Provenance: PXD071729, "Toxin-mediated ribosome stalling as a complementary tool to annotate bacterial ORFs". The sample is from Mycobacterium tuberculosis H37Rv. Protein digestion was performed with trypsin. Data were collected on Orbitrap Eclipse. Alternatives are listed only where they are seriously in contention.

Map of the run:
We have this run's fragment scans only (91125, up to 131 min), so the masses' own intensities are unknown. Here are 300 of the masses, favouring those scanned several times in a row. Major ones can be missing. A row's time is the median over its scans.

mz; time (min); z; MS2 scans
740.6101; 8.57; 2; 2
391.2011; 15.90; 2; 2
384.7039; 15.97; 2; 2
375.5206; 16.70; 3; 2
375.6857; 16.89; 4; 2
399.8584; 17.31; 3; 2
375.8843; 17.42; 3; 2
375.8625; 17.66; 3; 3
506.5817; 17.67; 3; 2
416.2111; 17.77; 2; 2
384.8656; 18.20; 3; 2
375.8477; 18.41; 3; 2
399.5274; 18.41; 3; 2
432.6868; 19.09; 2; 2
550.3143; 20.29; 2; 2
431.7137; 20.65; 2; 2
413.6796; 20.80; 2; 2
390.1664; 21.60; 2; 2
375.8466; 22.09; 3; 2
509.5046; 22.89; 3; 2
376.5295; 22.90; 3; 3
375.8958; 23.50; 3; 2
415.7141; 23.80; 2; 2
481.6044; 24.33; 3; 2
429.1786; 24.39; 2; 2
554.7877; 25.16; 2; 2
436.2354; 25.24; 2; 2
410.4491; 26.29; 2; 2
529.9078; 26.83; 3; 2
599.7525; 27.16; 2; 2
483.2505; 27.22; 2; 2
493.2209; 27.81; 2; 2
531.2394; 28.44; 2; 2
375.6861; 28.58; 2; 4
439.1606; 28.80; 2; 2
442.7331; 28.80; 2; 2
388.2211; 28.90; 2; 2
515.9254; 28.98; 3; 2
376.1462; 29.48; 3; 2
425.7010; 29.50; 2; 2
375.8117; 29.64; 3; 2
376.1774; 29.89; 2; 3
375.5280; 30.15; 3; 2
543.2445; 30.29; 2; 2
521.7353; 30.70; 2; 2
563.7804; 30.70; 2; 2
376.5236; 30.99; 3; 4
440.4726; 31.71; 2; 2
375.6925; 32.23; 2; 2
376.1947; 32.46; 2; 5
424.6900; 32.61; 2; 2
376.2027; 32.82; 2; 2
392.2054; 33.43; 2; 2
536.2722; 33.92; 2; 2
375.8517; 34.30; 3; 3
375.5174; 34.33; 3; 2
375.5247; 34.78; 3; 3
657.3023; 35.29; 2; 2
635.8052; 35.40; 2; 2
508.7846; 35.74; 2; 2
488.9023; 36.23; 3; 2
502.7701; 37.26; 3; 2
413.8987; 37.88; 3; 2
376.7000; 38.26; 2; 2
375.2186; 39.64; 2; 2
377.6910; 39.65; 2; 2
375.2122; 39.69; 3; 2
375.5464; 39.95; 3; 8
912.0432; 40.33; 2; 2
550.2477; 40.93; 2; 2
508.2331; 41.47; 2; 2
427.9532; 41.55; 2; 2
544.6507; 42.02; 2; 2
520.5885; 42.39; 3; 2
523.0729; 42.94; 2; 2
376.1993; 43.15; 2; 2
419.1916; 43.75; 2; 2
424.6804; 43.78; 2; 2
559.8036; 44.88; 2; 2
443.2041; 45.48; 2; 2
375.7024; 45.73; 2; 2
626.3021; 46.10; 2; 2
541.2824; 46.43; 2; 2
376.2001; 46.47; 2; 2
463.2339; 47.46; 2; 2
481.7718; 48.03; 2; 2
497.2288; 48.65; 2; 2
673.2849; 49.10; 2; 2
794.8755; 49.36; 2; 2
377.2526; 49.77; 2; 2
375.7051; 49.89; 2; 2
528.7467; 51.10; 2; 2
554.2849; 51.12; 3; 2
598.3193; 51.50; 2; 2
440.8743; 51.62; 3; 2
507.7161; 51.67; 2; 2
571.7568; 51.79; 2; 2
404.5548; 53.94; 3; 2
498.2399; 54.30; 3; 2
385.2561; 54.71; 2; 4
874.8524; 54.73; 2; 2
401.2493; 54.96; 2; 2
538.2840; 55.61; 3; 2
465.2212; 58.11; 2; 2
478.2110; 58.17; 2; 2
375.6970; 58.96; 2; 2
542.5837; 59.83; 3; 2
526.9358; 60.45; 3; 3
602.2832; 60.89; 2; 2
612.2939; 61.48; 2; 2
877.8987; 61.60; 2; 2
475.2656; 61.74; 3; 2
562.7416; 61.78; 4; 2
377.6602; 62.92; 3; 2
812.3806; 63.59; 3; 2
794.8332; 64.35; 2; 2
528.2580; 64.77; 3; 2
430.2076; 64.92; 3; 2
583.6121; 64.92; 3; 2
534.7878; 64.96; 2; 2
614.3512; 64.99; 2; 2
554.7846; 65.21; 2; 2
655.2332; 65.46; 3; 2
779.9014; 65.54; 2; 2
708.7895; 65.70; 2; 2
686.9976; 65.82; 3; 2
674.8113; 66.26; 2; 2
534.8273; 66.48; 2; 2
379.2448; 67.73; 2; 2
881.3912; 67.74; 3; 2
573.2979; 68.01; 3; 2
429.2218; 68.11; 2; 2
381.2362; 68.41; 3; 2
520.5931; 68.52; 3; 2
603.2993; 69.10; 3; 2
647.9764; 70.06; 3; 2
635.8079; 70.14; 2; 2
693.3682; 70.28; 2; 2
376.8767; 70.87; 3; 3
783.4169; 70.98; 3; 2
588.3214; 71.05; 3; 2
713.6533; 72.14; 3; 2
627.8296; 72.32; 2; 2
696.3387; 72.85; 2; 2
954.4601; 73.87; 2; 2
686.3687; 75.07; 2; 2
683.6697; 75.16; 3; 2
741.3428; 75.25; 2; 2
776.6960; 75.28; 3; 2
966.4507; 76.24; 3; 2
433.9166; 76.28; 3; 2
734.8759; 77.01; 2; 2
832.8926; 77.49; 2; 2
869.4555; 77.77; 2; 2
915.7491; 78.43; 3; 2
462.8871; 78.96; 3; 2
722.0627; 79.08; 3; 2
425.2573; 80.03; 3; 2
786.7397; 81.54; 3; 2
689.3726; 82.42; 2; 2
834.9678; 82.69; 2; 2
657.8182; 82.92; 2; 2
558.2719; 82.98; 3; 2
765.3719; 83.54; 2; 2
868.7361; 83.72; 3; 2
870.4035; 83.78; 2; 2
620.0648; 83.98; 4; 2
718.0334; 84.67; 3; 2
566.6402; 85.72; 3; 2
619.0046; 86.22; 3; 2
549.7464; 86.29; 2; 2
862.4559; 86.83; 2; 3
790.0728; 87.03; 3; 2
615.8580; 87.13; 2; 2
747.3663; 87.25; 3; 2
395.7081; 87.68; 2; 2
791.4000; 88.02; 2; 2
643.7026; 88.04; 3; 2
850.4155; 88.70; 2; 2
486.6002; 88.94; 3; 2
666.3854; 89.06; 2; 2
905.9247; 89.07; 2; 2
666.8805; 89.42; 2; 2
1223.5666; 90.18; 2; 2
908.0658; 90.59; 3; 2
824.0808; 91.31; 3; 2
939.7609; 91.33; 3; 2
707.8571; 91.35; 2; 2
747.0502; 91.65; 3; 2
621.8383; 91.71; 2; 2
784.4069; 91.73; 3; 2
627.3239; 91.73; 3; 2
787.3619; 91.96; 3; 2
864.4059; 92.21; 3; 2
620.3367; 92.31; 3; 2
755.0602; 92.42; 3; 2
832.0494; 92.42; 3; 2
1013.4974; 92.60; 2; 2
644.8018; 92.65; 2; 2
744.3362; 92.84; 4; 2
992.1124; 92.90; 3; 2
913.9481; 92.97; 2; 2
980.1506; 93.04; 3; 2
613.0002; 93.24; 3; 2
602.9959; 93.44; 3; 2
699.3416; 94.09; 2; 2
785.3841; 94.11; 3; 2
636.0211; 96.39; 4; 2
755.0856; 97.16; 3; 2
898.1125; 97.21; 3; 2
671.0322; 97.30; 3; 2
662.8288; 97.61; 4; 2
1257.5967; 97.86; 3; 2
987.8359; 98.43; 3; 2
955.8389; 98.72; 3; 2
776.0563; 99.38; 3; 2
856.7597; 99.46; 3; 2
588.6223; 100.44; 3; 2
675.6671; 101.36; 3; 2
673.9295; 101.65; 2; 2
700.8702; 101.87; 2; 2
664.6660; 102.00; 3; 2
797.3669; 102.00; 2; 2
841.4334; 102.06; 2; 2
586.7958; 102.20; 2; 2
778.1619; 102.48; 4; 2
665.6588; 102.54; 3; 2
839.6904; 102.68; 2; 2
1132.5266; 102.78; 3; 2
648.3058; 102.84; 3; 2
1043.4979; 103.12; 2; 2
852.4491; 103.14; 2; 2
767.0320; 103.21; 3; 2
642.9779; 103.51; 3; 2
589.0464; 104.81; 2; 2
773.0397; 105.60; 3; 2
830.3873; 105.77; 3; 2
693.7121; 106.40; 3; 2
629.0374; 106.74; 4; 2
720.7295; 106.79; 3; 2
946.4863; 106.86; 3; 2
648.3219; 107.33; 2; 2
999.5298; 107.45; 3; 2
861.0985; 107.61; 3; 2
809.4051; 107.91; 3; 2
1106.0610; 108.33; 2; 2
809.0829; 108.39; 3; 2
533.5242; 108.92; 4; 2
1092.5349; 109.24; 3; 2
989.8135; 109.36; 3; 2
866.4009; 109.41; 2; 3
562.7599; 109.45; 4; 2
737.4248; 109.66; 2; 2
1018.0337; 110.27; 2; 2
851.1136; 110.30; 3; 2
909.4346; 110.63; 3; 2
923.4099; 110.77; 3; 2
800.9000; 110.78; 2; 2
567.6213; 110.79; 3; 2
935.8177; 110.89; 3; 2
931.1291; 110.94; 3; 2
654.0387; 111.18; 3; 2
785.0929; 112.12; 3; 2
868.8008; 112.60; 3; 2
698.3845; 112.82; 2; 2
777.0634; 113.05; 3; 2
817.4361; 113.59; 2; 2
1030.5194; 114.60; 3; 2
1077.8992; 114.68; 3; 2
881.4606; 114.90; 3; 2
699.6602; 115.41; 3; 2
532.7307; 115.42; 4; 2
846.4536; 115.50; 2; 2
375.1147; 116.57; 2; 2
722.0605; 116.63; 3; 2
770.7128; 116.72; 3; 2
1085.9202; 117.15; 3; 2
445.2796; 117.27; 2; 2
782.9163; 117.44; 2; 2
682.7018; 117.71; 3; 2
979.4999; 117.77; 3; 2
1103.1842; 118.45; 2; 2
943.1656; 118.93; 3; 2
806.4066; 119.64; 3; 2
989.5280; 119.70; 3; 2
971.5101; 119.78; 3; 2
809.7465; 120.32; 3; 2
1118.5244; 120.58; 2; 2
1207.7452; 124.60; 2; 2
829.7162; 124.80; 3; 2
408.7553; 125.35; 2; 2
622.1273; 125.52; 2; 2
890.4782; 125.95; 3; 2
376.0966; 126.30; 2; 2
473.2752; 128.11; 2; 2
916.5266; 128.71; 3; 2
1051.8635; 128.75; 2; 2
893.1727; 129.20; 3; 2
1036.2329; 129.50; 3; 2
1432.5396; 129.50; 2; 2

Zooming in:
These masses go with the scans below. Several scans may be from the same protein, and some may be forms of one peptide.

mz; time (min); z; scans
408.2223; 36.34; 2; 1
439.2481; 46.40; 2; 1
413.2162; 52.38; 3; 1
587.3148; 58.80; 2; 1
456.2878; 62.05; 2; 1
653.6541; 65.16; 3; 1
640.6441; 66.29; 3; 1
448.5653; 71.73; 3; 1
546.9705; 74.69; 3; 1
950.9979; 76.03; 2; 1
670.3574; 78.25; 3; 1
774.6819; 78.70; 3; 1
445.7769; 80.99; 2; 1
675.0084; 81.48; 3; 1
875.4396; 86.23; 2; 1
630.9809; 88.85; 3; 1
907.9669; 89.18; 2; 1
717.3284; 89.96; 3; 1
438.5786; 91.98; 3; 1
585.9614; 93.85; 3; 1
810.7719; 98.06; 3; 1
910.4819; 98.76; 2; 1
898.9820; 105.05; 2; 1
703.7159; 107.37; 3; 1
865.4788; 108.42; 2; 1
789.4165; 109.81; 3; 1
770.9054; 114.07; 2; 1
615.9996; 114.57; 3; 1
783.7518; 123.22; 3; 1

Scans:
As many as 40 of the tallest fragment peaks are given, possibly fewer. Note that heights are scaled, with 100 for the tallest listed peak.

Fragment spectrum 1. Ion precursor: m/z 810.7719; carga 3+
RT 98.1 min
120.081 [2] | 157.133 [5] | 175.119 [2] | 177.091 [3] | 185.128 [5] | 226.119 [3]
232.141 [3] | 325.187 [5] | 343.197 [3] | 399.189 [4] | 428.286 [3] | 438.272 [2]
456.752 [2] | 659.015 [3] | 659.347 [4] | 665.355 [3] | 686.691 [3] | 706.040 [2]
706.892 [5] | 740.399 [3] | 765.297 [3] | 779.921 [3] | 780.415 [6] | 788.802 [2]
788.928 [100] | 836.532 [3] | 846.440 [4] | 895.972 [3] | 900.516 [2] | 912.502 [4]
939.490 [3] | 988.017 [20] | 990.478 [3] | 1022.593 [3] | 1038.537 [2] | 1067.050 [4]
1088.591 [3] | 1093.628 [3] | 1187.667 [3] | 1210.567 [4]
First choice: ALLGTPSVDPPLELDANLRPEGR (confident, 99%)
From: Bifunctional glutamine synthetase adenylyltransferase/adenylyl-removing enzyme (glnE, P9WN27)
Peak annotations:
a2: 157.133
y1: 175.119
b2: 185.128
y2: 232.141
int PSVD: 399.189
b5-H2O: 438.272
y8(2+): 456.752
int PPLELD: 665.355
y13(2+): 740.399
y14-H2O(2+): 779.921
y14-NH3(2+): 780.415
y14(2+): 788.928
y15(2+): 846.440
y16(2+): 895.972
y8: 912.502
y17(2+): 939.490
y18(2+): 988.017
y19(2+): 1038.537
y20(2+): 1067.050

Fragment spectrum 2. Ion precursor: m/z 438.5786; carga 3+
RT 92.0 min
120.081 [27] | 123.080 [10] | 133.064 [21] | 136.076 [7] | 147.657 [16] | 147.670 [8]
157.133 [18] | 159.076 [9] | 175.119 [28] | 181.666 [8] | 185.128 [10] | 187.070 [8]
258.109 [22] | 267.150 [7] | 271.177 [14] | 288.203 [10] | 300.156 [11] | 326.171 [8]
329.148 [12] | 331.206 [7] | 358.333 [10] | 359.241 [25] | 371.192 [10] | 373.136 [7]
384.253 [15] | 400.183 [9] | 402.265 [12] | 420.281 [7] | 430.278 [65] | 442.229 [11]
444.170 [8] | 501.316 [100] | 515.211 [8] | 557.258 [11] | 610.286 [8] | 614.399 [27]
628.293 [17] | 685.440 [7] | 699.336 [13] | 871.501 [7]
First choice: LADAADAALAAALR via the M+1 peak (confident, 99%)
From: Bifunctional glutamine synthetase adenylyltransferase/adenylyl-removing enzyme (glnE, P9WN27)
Peak annotations:
a2: 157.133
int AD-CO: 159.076
y1: 175.119
b2: 185.128
int AD: 187.070
int ADA: 258.109
y2-NH3: 271.177
y2: 288.203
b3: 300.156
int ADAA: 329.148
y3: 359.241
b4: 371.192
int DAAD: 373.136
y4: 430.278
b5: 442.229
y5: 501.316
b6: 557.258
b7-H2O: 610.286
y6: 614.399
b7: 628.293
y7: 685.440
b8: 699.336
y9: 871.501

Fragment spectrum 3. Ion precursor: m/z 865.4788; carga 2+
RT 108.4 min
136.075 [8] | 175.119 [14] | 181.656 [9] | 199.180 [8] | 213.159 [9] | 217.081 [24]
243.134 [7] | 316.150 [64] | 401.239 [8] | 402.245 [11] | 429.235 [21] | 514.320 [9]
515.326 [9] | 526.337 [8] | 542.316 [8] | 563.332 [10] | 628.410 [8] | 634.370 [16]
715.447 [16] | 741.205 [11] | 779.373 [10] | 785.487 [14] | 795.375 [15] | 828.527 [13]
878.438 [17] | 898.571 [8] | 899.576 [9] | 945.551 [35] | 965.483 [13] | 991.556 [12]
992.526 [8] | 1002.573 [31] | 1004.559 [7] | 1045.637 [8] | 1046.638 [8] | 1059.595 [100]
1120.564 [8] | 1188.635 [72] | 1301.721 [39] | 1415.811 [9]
First choice: TDVLLEGGPTLAGAFLR (confident, 99%)
From: Riboflavin biosynthesis protein RibD (ribD, P9WPH1)
Peak annotations:
y1: 175.119
int VL: 213.159
b2: 217.081
int LE: 243.134
b3: 316.150
a4: 401.239
b4: 429.235
a5: 514.320
b5: 542.316
y5: 563.332
y6: 634.370
y9: 945.551
y10: 1002.573
y11: 1059.595
y12: 1188.635
y13: 1301.721

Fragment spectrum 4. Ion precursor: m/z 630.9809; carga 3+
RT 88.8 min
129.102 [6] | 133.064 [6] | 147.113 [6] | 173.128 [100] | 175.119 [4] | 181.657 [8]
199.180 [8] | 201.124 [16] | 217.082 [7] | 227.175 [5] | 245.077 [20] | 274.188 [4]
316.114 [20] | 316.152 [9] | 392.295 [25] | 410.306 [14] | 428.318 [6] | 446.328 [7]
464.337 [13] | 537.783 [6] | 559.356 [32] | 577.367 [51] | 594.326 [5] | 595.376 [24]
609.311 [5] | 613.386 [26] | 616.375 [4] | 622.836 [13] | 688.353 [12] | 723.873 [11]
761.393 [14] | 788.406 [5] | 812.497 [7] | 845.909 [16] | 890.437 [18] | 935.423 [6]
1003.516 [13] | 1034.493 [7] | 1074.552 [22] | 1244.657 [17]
First choice: SIDEAMGLAIEHSYQVK (confident, 99%)
From: Riboflavin biosynthesis protein RibD (ribD, P9WPH1)
Peak annotations:
y1-H2O: 129.102
y1: 147.113
a2: 173.128
b2: 201.124
int DE-CO: 217.082
int DE: 245.077
int DEA: 316.114
b3: 316.152
y9(2+): 537.783
y10(2+): 594.326
y11(2+): 622.836
y12(2+): 688.353
y13(2+): 723.873
y6: 761.393
y15(2+): 845.909
y7: 890.437
y8: 1003.516
y9: 1074.552
y11: 1244.657

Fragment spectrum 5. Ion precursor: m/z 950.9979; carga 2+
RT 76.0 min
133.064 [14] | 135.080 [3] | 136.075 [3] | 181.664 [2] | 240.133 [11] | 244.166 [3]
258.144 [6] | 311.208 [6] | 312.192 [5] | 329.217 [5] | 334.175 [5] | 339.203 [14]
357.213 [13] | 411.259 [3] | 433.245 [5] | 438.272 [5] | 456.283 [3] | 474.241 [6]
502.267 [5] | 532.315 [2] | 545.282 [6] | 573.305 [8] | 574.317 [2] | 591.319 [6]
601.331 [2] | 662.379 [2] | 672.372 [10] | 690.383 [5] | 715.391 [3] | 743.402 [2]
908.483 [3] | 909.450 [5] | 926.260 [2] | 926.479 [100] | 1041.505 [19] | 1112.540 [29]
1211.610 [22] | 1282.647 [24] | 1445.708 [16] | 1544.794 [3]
First choice: VGTVVYAVADPNGIAGGGAGR (confident, 99%)
From: Riboflavin biosynthesis protein RibD (ribD, P9WPH1)
Peak annotations:
immonium Y: 136.075
b3-H2O: 240.133
b3: 258.144
a4: 329.217
int VYA: 334.175
b4-H2O: 339.203
b4: 357.213
int VVYA: 433.245
b5-H2O: 438.272
b5: 456.283
y6: 474.241
y7: 545.282
b6-H2O: 601.331
b7-H2O: 672.372
b7: 690.383
y9: 715.391
y11-NH3: 909.450
y11: 926.479
y12: 1041.505
y13: 1112.540
y14: 1211.610
y15: 1282.647
y16: 1445.708
y17: 1544.794

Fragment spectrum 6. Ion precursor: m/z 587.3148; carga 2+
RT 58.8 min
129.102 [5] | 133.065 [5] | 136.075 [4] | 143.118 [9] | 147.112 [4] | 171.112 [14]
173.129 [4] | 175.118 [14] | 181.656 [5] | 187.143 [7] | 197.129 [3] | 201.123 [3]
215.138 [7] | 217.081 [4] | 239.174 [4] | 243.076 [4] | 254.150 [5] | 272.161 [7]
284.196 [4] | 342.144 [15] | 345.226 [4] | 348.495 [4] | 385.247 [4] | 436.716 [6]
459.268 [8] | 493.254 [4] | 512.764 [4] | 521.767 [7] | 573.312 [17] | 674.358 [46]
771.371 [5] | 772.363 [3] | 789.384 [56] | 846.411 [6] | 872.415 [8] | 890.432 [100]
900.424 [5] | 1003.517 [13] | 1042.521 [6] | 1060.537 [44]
First choice: LGLTDTNNGLR (confident, 99%)
From: Possible transferase (Possibly glycosyltransferase) (Rv3631, O06376)
Peak annotations:
a2: 143.118
b2: 171.112
y1: 175.118
int LT-CO: 187.143
int LT-H2O: 197.129
int LT: 215.138
int TD: 217.081
int GLT-H2O: 254.150
int GLT: 272.161
b3: 284.196
y3: 345.226
b4: 385.247
y8-H2O(2+): 436.716
y4: 459.268
y9-H2O(2+): 493.254
y10-H2O(2+): 521.767
y5: 573.312
y6: 674.358
y7-H2O: 771.371
y7-NH3: 772.363
y7: 789.384
y8-H2O: 872.415
y8: 890.432
y9: 1003.517
y10-H2O: 1042.521
y10: 1060.537

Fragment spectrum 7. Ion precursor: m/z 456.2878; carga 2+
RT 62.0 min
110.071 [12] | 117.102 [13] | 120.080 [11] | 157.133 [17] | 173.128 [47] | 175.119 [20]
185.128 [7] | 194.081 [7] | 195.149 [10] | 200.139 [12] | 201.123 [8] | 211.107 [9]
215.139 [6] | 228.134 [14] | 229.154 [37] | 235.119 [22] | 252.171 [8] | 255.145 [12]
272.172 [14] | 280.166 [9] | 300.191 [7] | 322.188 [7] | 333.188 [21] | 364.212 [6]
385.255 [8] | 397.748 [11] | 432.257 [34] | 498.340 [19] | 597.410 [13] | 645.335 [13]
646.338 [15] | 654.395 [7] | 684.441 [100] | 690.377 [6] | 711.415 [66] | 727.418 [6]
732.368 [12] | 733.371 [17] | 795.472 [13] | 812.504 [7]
First choice: VQSVLLPR (confident, 99%)
From: Bifunctional glutamine synthetase adenylyltransferase/adenylyl-removing enzyme (glnE, P9WN27)
Peak annotations:
y1: 175.119
a2: 200.139
b2-NH3: 211.107
b2: 228.134
y2-NH3: 255.145
y2: 272.172
int SVL: 300.191
y3: 385.255
y7-H2O(2+): 397.748
y4: 498.340
y5: 597.410
y6: 684.441
y7-NH3: 795.472
y7: 812.504

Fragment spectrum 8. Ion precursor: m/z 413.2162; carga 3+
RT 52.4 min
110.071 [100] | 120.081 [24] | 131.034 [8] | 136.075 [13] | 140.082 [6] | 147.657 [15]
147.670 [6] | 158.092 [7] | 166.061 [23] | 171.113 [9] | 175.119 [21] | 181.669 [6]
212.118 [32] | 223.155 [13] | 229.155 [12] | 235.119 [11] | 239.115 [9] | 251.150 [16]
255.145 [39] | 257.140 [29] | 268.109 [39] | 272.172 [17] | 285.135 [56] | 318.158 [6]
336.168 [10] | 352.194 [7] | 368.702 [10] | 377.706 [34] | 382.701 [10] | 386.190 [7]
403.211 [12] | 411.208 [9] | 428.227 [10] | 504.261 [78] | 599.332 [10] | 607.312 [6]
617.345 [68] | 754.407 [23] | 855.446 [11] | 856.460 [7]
First choice: no reliable match

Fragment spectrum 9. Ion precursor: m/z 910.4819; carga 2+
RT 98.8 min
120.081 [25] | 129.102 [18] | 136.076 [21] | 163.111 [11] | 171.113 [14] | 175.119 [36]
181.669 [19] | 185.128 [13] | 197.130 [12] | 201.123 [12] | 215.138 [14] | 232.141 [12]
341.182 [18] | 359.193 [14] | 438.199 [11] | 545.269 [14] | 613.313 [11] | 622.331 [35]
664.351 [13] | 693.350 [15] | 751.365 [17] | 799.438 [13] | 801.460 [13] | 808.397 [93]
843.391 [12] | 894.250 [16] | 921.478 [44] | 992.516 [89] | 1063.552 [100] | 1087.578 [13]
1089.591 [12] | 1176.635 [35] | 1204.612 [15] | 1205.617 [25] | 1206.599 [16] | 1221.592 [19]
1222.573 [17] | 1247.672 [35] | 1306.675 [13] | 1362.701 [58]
First choice: VASTVDALAALGEGGYIGR (confident, 99%)
From: Bifunctional glutamine synthetase adenylyltransferase/adenylyl-removing enzyme (glnE, P9WN27)
Peak annotations:
immonium Y: 136.076
b2: 171.113
y1: 175.119
int AL: 185.128
int TV: 201.123
y2: 232.141
b4-H2O: 341.182
b4: 359.193
y6: 622.331
y7: 751.365
y8: 808.397
y9: 921.478
y10: 992.516
y11: 1063.552
y12: 1176.635
y13: 1247.672
y14: 1362.701

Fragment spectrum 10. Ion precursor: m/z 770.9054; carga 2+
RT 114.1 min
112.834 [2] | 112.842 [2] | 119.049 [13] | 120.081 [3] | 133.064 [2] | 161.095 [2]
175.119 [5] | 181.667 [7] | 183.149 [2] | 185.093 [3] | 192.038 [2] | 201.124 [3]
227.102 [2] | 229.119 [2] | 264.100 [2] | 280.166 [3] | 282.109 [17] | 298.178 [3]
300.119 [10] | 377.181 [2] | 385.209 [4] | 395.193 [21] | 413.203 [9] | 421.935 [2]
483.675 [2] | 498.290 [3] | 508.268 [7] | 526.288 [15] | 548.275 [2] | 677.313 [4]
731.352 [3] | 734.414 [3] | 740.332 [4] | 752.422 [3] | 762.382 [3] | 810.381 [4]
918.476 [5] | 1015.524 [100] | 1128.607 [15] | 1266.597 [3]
First choice: DPSLLPGAIEEMLR (fairly confident, 90%)
From: Steroid C26-monooxygenase (cyp142, P9WPL5)
Peak annotations:
y1: 175.119
a2: 185.093
int SL: 201.124
int PSL-H2O: 280.166
b3-H2O: 282.109
int PSL: 298.178
b3: 300.119
a4: 385.209
b4-H2O: 395.193
b4: 413.203
a5: 498.290
y9(2+): 508.268
b5: 526.288
precursor-NH3(2+): 762.382
y8: 918.476
y9: 1015.524
y10: 1128.607

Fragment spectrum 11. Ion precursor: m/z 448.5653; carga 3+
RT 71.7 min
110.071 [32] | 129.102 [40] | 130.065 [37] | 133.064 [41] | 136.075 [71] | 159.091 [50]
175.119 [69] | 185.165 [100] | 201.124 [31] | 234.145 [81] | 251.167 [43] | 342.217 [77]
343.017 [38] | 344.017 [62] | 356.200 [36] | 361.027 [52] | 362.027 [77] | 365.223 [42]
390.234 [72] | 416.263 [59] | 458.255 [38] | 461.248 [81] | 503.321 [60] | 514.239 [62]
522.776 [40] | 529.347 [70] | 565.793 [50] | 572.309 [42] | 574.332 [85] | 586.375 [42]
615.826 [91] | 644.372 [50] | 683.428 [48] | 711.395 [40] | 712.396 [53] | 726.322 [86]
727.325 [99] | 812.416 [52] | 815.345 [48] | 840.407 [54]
First choice: NRDQWDLLQR (fairly confident, 90%)
From: Steroid C26-monooxygenase (cyp142, P9WPL5)
Peak annotations:
immonium W: 159.091
y1: 175.119
y3: 416.263
b4: 514.239
y4: 529.347
y5: 644.372
b6: 815.345

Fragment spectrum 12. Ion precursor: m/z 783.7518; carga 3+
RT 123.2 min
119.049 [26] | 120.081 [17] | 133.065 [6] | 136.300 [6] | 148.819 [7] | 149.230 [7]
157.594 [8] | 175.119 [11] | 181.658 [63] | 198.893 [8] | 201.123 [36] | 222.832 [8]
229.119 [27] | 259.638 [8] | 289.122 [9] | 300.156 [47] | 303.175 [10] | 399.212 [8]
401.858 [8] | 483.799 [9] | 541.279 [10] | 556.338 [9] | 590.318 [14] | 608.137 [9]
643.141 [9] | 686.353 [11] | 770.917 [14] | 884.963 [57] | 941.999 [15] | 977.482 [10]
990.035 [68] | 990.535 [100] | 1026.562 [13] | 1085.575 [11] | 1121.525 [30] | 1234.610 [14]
First choice: DLAAPLPMAVIGDMLGVRPEQR (fairly confident, 90%)
From: Steroid C26-monooxygenase (cyp142, P9WPL5)
Peak annotations:
y1: 175.119
a2: 201.123
b2: 229.119
b3: 300.156
y2: 303.175
y14(2+): 770.917
y16(2+): 884.963
y18(2+): 990.035
y18(2+) iso1: 990.535

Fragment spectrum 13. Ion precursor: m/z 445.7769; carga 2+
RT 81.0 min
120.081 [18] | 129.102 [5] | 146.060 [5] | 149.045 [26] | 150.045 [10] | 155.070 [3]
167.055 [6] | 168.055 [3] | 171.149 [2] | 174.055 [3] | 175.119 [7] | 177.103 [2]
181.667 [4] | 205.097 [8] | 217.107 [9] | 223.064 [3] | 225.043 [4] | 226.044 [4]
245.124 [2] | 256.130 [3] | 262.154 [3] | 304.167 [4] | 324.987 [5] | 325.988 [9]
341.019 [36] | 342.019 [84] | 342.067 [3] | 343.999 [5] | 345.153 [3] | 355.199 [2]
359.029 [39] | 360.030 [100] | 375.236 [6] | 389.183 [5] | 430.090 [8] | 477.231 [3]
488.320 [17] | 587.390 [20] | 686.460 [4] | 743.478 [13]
First choice: FGVVLISR (confident, 99%)
From: Lon N-terminal domain-containing protein (Rv0434, P96280)
Peak annotations:
immonium F: 120.081
y1: 175.119
a2: 177.103
b2: 205.097
y2-NH3: 245.124
y2: 262.154
b3: 304.167
y3: 375.236
y4: 488.320
y5: 587.390
y6: 686.460
y7: 743.478

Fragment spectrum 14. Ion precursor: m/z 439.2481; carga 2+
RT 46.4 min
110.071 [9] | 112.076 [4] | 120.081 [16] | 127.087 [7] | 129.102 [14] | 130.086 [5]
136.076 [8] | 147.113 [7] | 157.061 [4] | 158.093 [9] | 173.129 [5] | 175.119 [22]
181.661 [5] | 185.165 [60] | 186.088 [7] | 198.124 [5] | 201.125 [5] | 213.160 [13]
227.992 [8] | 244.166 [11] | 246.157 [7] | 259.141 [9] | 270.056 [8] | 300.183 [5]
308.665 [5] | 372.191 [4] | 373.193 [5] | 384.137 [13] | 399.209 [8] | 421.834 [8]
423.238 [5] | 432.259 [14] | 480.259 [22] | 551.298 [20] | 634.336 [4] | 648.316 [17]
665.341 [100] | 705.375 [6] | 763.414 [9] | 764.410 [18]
First choice: LVNAGFTR (confident, 99%)
From: Steroid C26-monooxygenase (cyp142, P9WPL5)
Peak annotations:
immonium F: 120.081
y1-NH3: 158.093
y1: 175.119
a2: 185.165
int NA: 186.088
b2: 213.160
y2-NH3: 259.141
y3: 423.238
y4: 480.259
y5: 551.298
y6-NH3: 648.316
y6: 665.341
y7: 764.410

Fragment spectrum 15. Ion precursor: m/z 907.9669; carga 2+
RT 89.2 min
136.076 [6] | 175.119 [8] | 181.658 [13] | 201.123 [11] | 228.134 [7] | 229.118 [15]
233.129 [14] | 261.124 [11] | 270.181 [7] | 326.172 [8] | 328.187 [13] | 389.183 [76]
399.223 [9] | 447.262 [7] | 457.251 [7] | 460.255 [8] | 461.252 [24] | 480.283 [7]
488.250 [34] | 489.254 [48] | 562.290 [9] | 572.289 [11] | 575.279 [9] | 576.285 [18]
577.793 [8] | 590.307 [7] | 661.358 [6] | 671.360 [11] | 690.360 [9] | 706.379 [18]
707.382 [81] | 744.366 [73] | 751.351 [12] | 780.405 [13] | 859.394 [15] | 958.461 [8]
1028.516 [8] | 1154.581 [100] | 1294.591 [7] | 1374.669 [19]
First choice: EVVLGYPVVDPADTGQR (confident, 99%)
From: Lon N-terminal domain-containing protein (Rv0434, P96280)
Peak annotations:
immonium Y: 136.076
y1: 175.119
a2: 201.123
b2: 229.118
int YP-CO: 233.129
int YP: 261.124
int VLG: 270.181
b3: 328.187
y4: 461.252
b5-H2O: 480.283
y11(2+): 577.793
b6: 661.358
y7: 744.366
y8: 859.394
y9: 958.461
y11: 1154.581
y13: 1374.669

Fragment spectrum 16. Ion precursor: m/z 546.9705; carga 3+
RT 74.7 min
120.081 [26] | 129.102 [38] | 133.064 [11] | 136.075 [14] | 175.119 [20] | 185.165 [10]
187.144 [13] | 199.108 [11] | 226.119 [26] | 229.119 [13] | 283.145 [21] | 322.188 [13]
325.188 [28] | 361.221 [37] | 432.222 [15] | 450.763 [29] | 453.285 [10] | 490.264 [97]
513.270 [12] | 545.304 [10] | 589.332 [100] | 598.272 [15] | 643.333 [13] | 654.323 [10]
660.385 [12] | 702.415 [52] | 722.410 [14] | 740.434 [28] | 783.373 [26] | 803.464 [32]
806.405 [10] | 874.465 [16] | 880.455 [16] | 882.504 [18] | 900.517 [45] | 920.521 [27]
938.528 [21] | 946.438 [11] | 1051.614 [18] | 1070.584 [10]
First choice: AHIPQLVASQSAFAAK (doubtful, 35%)
From: ESAT-6-like protein EsxG (esxG, O53692), if the peptide is right
Peak annotations:
immonium F: 120.081
y1-H2O: 129.102
b3: 322.188
y9-NH3(2+): 432.222
y10(2+): 490.264
b6: 660.385
y9: 880.455

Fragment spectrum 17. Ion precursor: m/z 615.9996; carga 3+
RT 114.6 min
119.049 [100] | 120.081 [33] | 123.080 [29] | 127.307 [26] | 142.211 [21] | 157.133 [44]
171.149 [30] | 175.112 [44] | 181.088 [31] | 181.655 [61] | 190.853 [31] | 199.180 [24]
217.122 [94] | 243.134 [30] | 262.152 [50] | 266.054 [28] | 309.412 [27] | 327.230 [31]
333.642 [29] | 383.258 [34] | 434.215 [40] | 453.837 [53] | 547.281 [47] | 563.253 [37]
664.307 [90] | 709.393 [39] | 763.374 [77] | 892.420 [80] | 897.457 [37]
First choice: IGSADLLGLLEVTEVC(cam)R via the M+1 peak (fairly confident, 90%)
From: Bifunctional glutamine synthetase adenylyltransferase/adenylyl-removing enzyme (glnE, P9WN27)
Peak annotations:
y3: 434.215
y4: 563.253
y5: 664.307
b8-H2O: 709.393
y6: 763.374
y7: 892.420

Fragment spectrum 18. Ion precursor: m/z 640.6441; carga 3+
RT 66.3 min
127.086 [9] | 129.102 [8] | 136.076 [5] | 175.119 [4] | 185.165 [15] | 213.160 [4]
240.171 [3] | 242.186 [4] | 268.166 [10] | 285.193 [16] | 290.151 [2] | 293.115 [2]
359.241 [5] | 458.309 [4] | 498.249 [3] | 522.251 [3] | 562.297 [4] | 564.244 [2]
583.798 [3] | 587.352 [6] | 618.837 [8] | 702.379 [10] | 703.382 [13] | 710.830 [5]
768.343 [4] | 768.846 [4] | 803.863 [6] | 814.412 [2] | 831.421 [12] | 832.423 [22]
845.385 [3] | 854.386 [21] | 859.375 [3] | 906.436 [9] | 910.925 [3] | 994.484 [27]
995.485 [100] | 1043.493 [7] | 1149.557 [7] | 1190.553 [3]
First choice: VLTADTEFHGTALC(cam)AGEK (confident, 99%)
From: Steroid C26-monooxygenase (cyp142, P9WPL5)
Peak annotations:
y1-H2O: 129.102
a2: 185.165
b2: 213.160
y10(2+): 522.251
y5: 564.244
y13(2+): 710.830
y14(2+): 768.343
y14(2+) iso1: 768.846
y15(2+): 803.863
y16-H2O(2+): 845.385
y16(2+): 854.386
y9: 906.436
y17(2+): 910.925
y10: 1043.493
y11: 1190.553

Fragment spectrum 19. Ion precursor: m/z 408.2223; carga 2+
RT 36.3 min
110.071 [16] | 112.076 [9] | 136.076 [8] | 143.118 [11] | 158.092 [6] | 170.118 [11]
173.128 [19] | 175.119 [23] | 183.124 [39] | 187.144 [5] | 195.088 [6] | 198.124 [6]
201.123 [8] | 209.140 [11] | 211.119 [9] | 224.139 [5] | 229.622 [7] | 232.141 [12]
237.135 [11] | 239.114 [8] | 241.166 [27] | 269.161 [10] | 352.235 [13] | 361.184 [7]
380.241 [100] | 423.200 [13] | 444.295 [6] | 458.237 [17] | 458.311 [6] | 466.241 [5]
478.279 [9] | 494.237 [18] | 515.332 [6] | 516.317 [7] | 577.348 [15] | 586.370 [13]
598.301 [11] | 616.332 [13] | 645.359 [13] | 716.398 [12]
First choice: NDAAGVLR (fairly confident, 90%)
From: Bifunctional glutamine synthetase adenylyltransferase/adenylyl-removing enzyme (glnE, P9WN27)
Peak annotations:
y1-NH3: 158.092
y1: 175.119
y4: 444.295
y5: 515.332
y6: 586.370
Probable co-eluting peptide: HVDAAIGTPEGR [z=3] - y2 232.141, b2 237.135, y3 361.184, b4 423.200, y4 458.237, b5 494.237

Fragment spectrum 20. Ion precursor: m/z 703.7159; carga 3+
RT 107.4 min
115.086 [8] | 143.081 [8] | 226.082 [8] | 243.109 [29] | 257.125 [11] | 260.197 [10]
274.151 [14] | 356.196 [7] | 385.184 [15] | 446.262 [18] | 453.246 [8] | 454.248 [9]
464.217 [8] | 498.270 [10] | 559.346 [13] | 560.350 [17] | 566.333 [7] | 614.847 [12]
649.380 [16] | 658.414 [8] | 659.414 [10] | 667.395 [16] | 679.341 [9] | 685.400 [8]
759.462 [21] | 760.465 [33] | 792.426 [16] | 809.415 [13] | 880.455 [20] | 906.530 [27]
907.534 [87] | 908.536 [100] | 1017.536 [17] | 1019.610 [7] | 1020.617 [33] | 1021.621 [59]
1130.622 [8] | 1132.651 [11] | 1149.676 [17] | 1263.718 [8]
First choice: (ac)-SLLDAHIPQLVASQSAFAAK (fairly confident, 90%)
From: ESAT-6-like protein EsxG (esxG, O53692)
Peak annotations:
b6: 679.341
b7: 792.426
y8: 809.415
y9: 880.455
b9: 1017.536
b10: 1130.622
Probable co-eluting peptide: AANQLFTVLGELK [z=2] - b2 143.081, b3 257.125, y2 260.197, b4 385.184, y4 446.262, b5 498.270, y5 559.346, y6 658.414, y7 759.462, y8 906.530, y9 1019.610

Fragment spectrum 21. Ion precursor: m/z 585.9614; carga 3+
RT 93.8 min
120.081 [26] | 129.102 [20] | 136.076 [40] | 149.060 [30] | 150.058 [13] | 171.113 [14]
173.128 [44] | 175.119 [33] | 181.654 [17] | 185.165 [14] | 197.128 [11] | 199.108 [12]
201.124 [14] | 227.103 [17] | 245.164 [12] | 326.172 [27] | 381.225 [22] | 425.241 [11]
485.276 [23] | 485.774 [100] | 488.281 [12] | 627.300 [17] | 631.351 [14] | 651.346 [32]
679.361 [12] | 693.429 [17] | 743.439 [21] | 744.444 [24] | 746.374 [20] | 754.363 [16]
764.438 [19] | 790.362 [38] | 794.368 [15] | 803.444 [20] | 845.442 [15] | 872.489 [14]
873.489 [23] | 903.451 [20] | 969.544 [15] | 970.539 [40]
First choice: VAEEPVEVLYTEYSK (fairly confident, 90%)
From: Possible transferase (Possibly glycosyltransferase) (Rv3631, O06376)
Peak annotations:
y1-H2O: 129.102
immonium Y: 136.076
b2: 171.113
y3(2+): 199.108
y5: 627.300
b7: 754.363
y6: 790.362
y7: 903.451

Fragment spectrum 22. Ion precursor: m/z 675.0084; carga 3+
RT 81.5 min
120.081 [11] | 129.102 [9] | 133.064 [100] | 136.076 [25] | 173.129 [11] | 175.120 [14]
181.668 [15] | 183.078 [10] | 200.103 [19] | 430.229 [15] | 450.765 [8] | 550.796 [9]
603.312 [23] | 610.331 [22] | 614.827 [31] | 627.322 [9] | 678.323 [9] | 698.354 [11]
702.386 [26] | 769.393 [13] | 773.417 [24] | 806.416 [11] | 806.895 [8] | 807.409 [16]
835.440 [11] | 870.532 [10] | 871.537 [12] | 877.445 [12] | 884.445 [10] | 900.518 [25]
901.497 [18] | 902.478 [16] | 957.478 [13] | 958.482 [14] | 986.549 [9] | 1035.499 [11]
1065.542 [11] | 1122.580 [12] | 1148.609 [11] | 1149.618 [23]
First choice: DRNGLAAASTYQAVIDAER via the M+2 peak (fairly confident, 90%)
From: Steroid C26-monooxygenase (cyp142, P9WPL5)
Peak annotations:
immonium Y: 136.076
y1: 175.120
y5: 603.312
b6: 627.322
b7: 698.354
y6: 702.386
b8: 769.393
y7: 773.417
y8-NH3: 884.445
b10: 957.478
b10 iso1: 958.482

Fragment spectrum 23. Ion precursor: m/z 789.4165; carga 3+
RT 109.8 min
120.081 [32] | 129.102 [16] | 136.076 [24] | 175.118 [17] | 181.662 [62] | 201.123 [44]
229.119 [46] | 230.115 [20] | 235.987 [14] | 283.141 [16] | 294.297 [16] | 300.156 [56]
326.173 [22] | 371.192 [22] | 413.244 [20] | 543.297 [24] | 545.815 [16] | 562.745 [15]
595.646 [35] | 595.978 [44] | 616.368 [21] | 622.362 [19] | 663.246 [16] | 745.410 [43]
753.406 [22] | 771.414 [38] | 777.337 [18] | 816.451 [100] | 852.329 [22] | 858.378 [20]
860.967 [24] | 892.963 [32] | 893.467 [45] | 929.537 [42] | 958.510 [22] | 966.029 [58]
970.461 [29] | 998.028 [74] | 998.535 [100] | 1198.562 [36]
First choice: DLAAPLPM(ox)AVIGDMLGVRPEQR via the M+1 peak (fairly confident, 85%)
From: Steroid C26-monooxygenase (cyp142, P9WPL5)
Peak annotations:
y1: 175.118
a2: 201.123
b2: 229.119
b3: 300.156
b4: 371.192
y9(2+): 543.297
y16(2+): 892.963
y16(2+) iso1: 893.467
b19-H2O(2+): 958.510
y18-CH4SO(2+): 966.029
y18(2+): 998.028
y18(2+) iso1: 998.535

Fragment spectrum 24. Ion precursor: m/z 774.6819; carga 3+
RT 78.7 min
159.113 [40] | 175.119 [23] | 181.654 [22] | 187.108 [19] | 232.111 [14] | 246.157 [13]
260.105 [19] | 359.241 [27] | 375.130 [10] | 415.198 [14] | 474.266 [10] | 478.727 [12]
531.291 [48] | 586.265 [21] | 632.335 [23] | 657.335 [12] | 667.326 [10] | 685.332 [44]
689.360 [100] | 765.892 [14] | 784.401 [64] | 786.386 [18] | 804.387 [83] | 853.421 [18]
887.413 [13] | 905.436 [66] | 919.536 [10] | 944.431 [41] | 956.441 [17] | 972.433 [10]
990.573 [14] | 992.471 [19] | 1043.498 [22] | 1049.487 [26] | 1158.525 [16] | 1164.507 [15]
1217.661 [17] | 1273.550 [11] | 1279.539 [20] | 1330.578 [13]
First choice: SVFDHVVC(cam)VDDGSTDGTGDIAR (confident, 99%)
From: Possible transferase (Possibly glycosyltransferase) (Rv3631, O06376)
Peak annotations:
a2: 159.113
y1: 175.119
b2: 187.108
int VC(cam)-CO: 232.111
y2: 246.157
int VC(cam): 260.105
y3: 359.241
y4: 474.266
y5: 531.291
b5: 586.265
y6: 632.335
a6: 657.335
b6-H2O: 667.326
b6: 685.332
y7: 689.360
b7: 784.401
y8: 804.387
y9: 905.436
b8: 944.431
y10: 992.471
b9: 1043.498
y11: 1049.487
b10: 1158.525
y12: 1164.507
b11: 1273.550
y13: 1279.539
b12: 1330.578

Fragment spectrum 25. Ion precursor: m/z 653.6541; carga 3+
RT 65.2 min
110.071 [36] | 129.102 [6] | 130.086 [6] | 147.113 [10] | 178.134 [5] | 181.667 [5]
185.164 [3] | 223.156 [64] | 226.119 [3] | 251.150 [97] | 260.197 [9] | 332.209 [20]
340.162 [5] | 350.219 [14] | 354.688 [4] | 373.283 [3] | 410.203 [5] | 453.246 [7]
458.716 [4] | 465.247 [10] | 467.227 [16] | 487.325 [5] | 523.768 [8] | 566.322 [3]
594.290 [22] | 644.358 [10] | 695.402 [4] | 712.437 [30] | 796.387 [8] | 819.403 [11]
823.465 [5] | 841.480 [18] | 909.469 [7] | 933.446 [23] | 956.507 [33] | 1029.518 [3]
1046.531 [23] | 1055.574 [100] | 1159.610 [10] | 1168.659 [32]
First choice: no peptide assigned
Several fragments fit a peptide of similar m/z: HLVDEPQNLIK [z=2] - y1 147.113, b2 251.150, y2 260.197, b3 350.219, y3 373.283, b4 465.247, y4 487.325, b5 594.290, y6 712.437, b7 819.403, y7 841.480, b8 933.446, y8 956.507, b9 1046.531, y9 1055.574, b10 1159.610, y10 1168.659

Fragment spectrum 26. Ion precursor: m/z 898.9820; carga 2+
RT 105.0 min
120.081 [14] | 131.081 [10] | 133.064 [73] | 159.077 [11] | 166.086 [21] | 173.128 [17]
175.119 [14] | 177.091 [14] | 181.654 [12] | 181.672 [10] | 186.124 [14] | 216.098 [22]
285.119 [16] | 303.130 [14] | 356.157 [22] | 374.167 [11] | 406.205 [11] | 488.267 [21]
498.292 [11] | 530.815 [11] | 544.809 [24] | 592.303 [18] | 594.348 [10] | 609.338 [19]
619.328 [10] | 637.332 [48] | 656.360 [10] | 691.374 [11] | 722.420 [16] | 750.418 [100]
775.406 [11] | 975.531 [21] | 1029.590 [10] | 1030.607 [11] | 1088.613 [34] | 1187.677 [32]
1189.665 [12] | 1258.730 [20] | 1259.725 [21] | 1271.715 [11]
First choice: SLLDAHIPQLVASQSAF (fairly confident, 90%)
From: ESAT-6-like protein EsxG (esxG, O53692)
Peak annotations:
immonium F: 120.081
int AS-CO: 131.081
int AS: 159.077
y1: 166.086
a2: 173.128
int SQ: 216.098
int SQS-H2O: 285.119
int SQS: 303.130
int ASQS: 374.167
b9(2+): 488.267
b10(2+): 544.809
b11(2+): 594.348
a6: 609.338
b6-H2O: 619.328
b6: 637.332
a7: 722.420
b7: 750.418
b9: 975.531
b10: 1088.613
b11: 1187.677
b12: 1258.730
b12 iso1: 1259.725

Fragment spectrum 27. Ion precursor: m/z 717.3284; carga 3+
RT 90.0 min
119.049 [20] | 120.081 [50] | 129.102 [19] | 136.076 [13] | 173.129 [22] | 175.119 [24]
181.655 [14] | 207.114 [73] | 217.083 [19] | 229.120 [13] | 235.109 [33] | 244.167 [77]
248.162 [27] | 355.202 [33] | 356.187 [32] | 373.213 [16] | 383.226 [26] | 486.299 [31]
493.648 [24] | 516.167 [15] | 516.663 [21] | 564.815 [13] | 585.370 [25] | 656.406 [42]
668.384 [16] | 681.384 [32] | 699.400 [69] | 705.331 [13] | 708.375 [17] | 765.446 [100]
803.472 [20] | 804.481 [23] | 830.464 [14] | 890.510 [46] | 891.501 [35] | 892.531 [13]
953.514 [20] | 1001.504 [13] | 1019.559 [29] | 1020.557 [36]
First choice: SFVEC(cam)VEESEGMPGSLVHR via the M+1 peak (leaning, 80%)
From: Bifunctional glutamine synthetase adenylyltransferase/adenylyl-removing enzyme (glnE, P9WN27), if the peptide is right
Peak annotations:
immonium F: 120.081
y1: 175.119
a2: 207.114
b2: 235.109
int PGSL: 355.202
y7(2+): 383.226
y6: 668.384
y13-H2O(2+): 705.331
y7: 765.446
y9: 953.514

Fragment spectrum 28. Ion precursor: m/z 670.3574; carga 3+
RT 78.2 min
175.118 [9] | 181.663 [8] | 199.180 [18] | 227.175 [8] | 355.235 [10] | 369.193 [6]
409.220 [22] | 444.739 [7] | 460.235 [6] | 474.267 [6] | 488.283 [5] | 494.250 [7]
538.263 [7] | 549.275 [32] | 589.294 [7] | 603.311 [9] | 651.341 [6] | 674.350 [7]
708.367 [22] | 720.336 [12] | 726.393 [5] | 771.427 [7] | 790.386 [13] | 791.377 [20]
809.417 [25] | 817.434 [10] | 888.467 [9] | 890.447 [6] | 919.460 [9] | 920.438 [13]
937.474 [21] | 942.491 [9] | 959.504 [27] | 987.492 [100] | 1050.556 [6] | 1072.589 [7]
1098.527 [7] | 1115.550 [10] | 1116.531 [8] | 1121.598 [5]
First choice: HPINLGQGAAIQTGIEYAR (confident, 99%)
From: Possible transferase (Possibly glycosyltransferase) (Rv3631, O06376)
Peak annotations:
y1: 175.118
y3: 409.220
b9(2+): 444.739
y8-H2O(2+): 460.235
y4: 538.263
y5: 651.341
y6: 708.367
y7: 809.417
b8: 817.434
b9: 888.467
y8-H2O: 919.460
y8-NH3: 920.438
y8: 937.474
b10-NH3: 942.491
b10: 959.504
y9: 1050.556
b11: 1072.589
y10: 1121.598

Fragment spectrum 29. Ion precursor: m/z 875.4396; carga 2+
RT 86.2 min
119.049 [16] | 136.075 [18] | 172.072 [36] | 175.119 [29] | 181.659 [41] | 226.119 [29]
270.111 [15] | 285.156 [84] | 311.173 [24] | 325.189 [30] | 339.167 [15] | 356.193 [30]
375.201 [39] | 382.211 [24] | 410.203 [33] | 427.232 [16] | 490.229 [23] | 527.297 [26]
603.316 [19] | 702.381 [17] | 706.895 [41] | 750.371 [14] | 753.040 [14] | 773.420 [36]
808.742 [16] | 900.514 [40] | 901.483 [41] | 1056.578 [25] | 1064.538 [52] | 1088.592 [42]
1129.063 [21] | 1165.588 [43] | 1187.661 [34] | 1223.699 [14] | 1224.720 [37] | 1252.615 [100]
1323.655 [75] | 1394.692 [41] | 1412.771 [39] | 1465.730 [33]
First choice: NGLAAASTYQAVIDAER (confident, 99%)
From: Steroid C26-monooxygenase (cyp142, P9WPL5)
Peak annotations:
immonium Y: 136.075
b2: 172.072
y1: 175.119
b3: 285.156
b4-NH3: 339.167
b4: 356.193
y3: 375.201
b5-NH3: 410.203
b5: 427.232
y4: 490.229
y5: 603.316
y6: 702.381
y7: 773.420
y8: 901.483
y9: 1064.538
y10: 1165.588
y11: 1252.615
y12: 1323.655
y13: 1394.692
y14: 1465.730

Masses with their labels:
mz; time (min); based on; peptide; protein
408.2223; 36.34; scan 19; NDAAGVLR; glnE
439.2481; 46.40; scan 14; LVNAGFTR; cyp142
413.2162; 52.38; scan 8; no label; -
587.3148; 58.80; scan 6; LGLTDTNNGLR; Possible transferase (Possibly glycosyltransferase) (O06376)
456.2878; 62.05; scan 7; VQSVLLPR; glnE
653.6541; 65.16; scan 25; no label; -
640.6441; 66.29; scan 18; VLTADTEFHGTALC(cam)AGEK; cyp142
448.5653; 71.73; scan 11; NRDQWDLLQR; cyp142
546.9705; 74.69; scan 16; AHIPQLVASQSAFAAK (only a guess); esxG, if the peptide is right
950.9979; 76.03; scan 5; VGTVVYAVADPNGIAGGGAGR; ribD
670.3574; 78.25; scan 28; HPINLGQGAAIQTGIEYAR; Possible transferase (Possibly glycosyltransferase) (O06376)
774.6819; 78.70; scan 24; SVFDHVVC(cam)VDDGSTDGTGDIAR; Possible transferase (Possibly glycosyltransferase) (O06376)
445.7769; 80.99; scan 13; FGVVLISR; Lon N-terminal domain-containing protein (P96280)
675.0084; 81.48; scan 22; DRNGLAAASTYQAVIDAER via the M+2 peak; cyp142
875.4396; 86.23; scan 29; NGLAAASTYQAVIDAER; cyp142
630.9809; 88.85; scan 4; SIDEAMGLAIEHSYQVK; ribD
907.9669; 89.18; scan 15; EVVLGYPVVDPADTGQR; Lon N-terminal domain-containing protein (P96280)
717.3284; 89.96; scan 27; SFVEC(cam)VEESEGMPGSLVHR via the M+1 peak (uncertain); glnE, if the peptide is right
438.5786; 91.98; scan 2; LADAADAALAAALR via the M+1 peak; glnE
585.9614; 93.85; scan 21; VAEEPVEVLYTEYSK; Possible transferase (Possibly glycosyltransferase) (O06376)
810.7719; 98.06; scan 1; ALLGTPSVDPPLELDANLRPEGR; glnE
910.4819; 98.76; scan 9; VASTVDALAALGEGGYIGR; glnE
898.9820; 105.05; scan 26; SLLDAHIPQLVASQSAF; esxG
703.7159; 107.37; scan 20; (ac)-SLLDAHIPQLVASQSAFAAK; esxG
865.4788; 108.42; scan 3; TDVLLEGGPTLAGAFLR; ribD
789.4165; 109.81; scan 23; DLAAPLPM(ox)AVIGDMLGVRPEQR via the M+1 peak; cyp142
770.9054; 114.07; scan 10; DPSLLPGAIEEMLR; cyp142
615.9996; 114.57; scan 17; IGSADLLGLLEVTEVC(cam)R via the M+1 peak; glnE
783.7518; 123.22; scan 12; DLAAPLPMAVIGDMLGVRPEQR; cyp142

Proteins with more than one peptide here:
- Scans 1, 2, 7, 9, 17 and 19: 6 peptides of Bifunctional glutamine synthetase adenylyltransferase/adenylyl-removing enzyme (glnE, P9WN27). These scans cover residues 184-197, 385-403, 458-465, 539-546, 664-680 and 761-783 of its 994 residues. Scan 27 may belong here too.
- Scans 3, 4 and 5: 3 peptides of Riboflavin biosynthesis protein RibD (ribD, P9WPH1). These scans cover residues 8-24, 100-120 and 267-283 of its 339 residues.
- Scans 6, 21, 24 and 28: 4 peptides of Possible transferase (Possibly glycosyltransferase) (Rv3631, O06376). These scans cover residues 36-57, 66-84, 159-169 and 203-217 of its 241 residues.
- Scans 10, 11, 12, 14, 18, 22, 23 and 29: 7 peptides of Steroid C26-monooxygenase (cyp142, P9WPL5). These scans cover residues 36-54, 89-96, 128-149, 249-272 and 283-300 of its 398 residues.
- Scans 13 and 15: 2 peptides of Lon N-terminal domain-containing protein (Rv0434, P96280). These scans cover residues 48-55 and 153-169 of its 217 residues.
- Scans 20 and 26: 2 peptides of ESAT-6-like protein EsxG (esxG, O53692). These scans cover residues 2-21 of its 97 residues. Scan 16 may belong here too.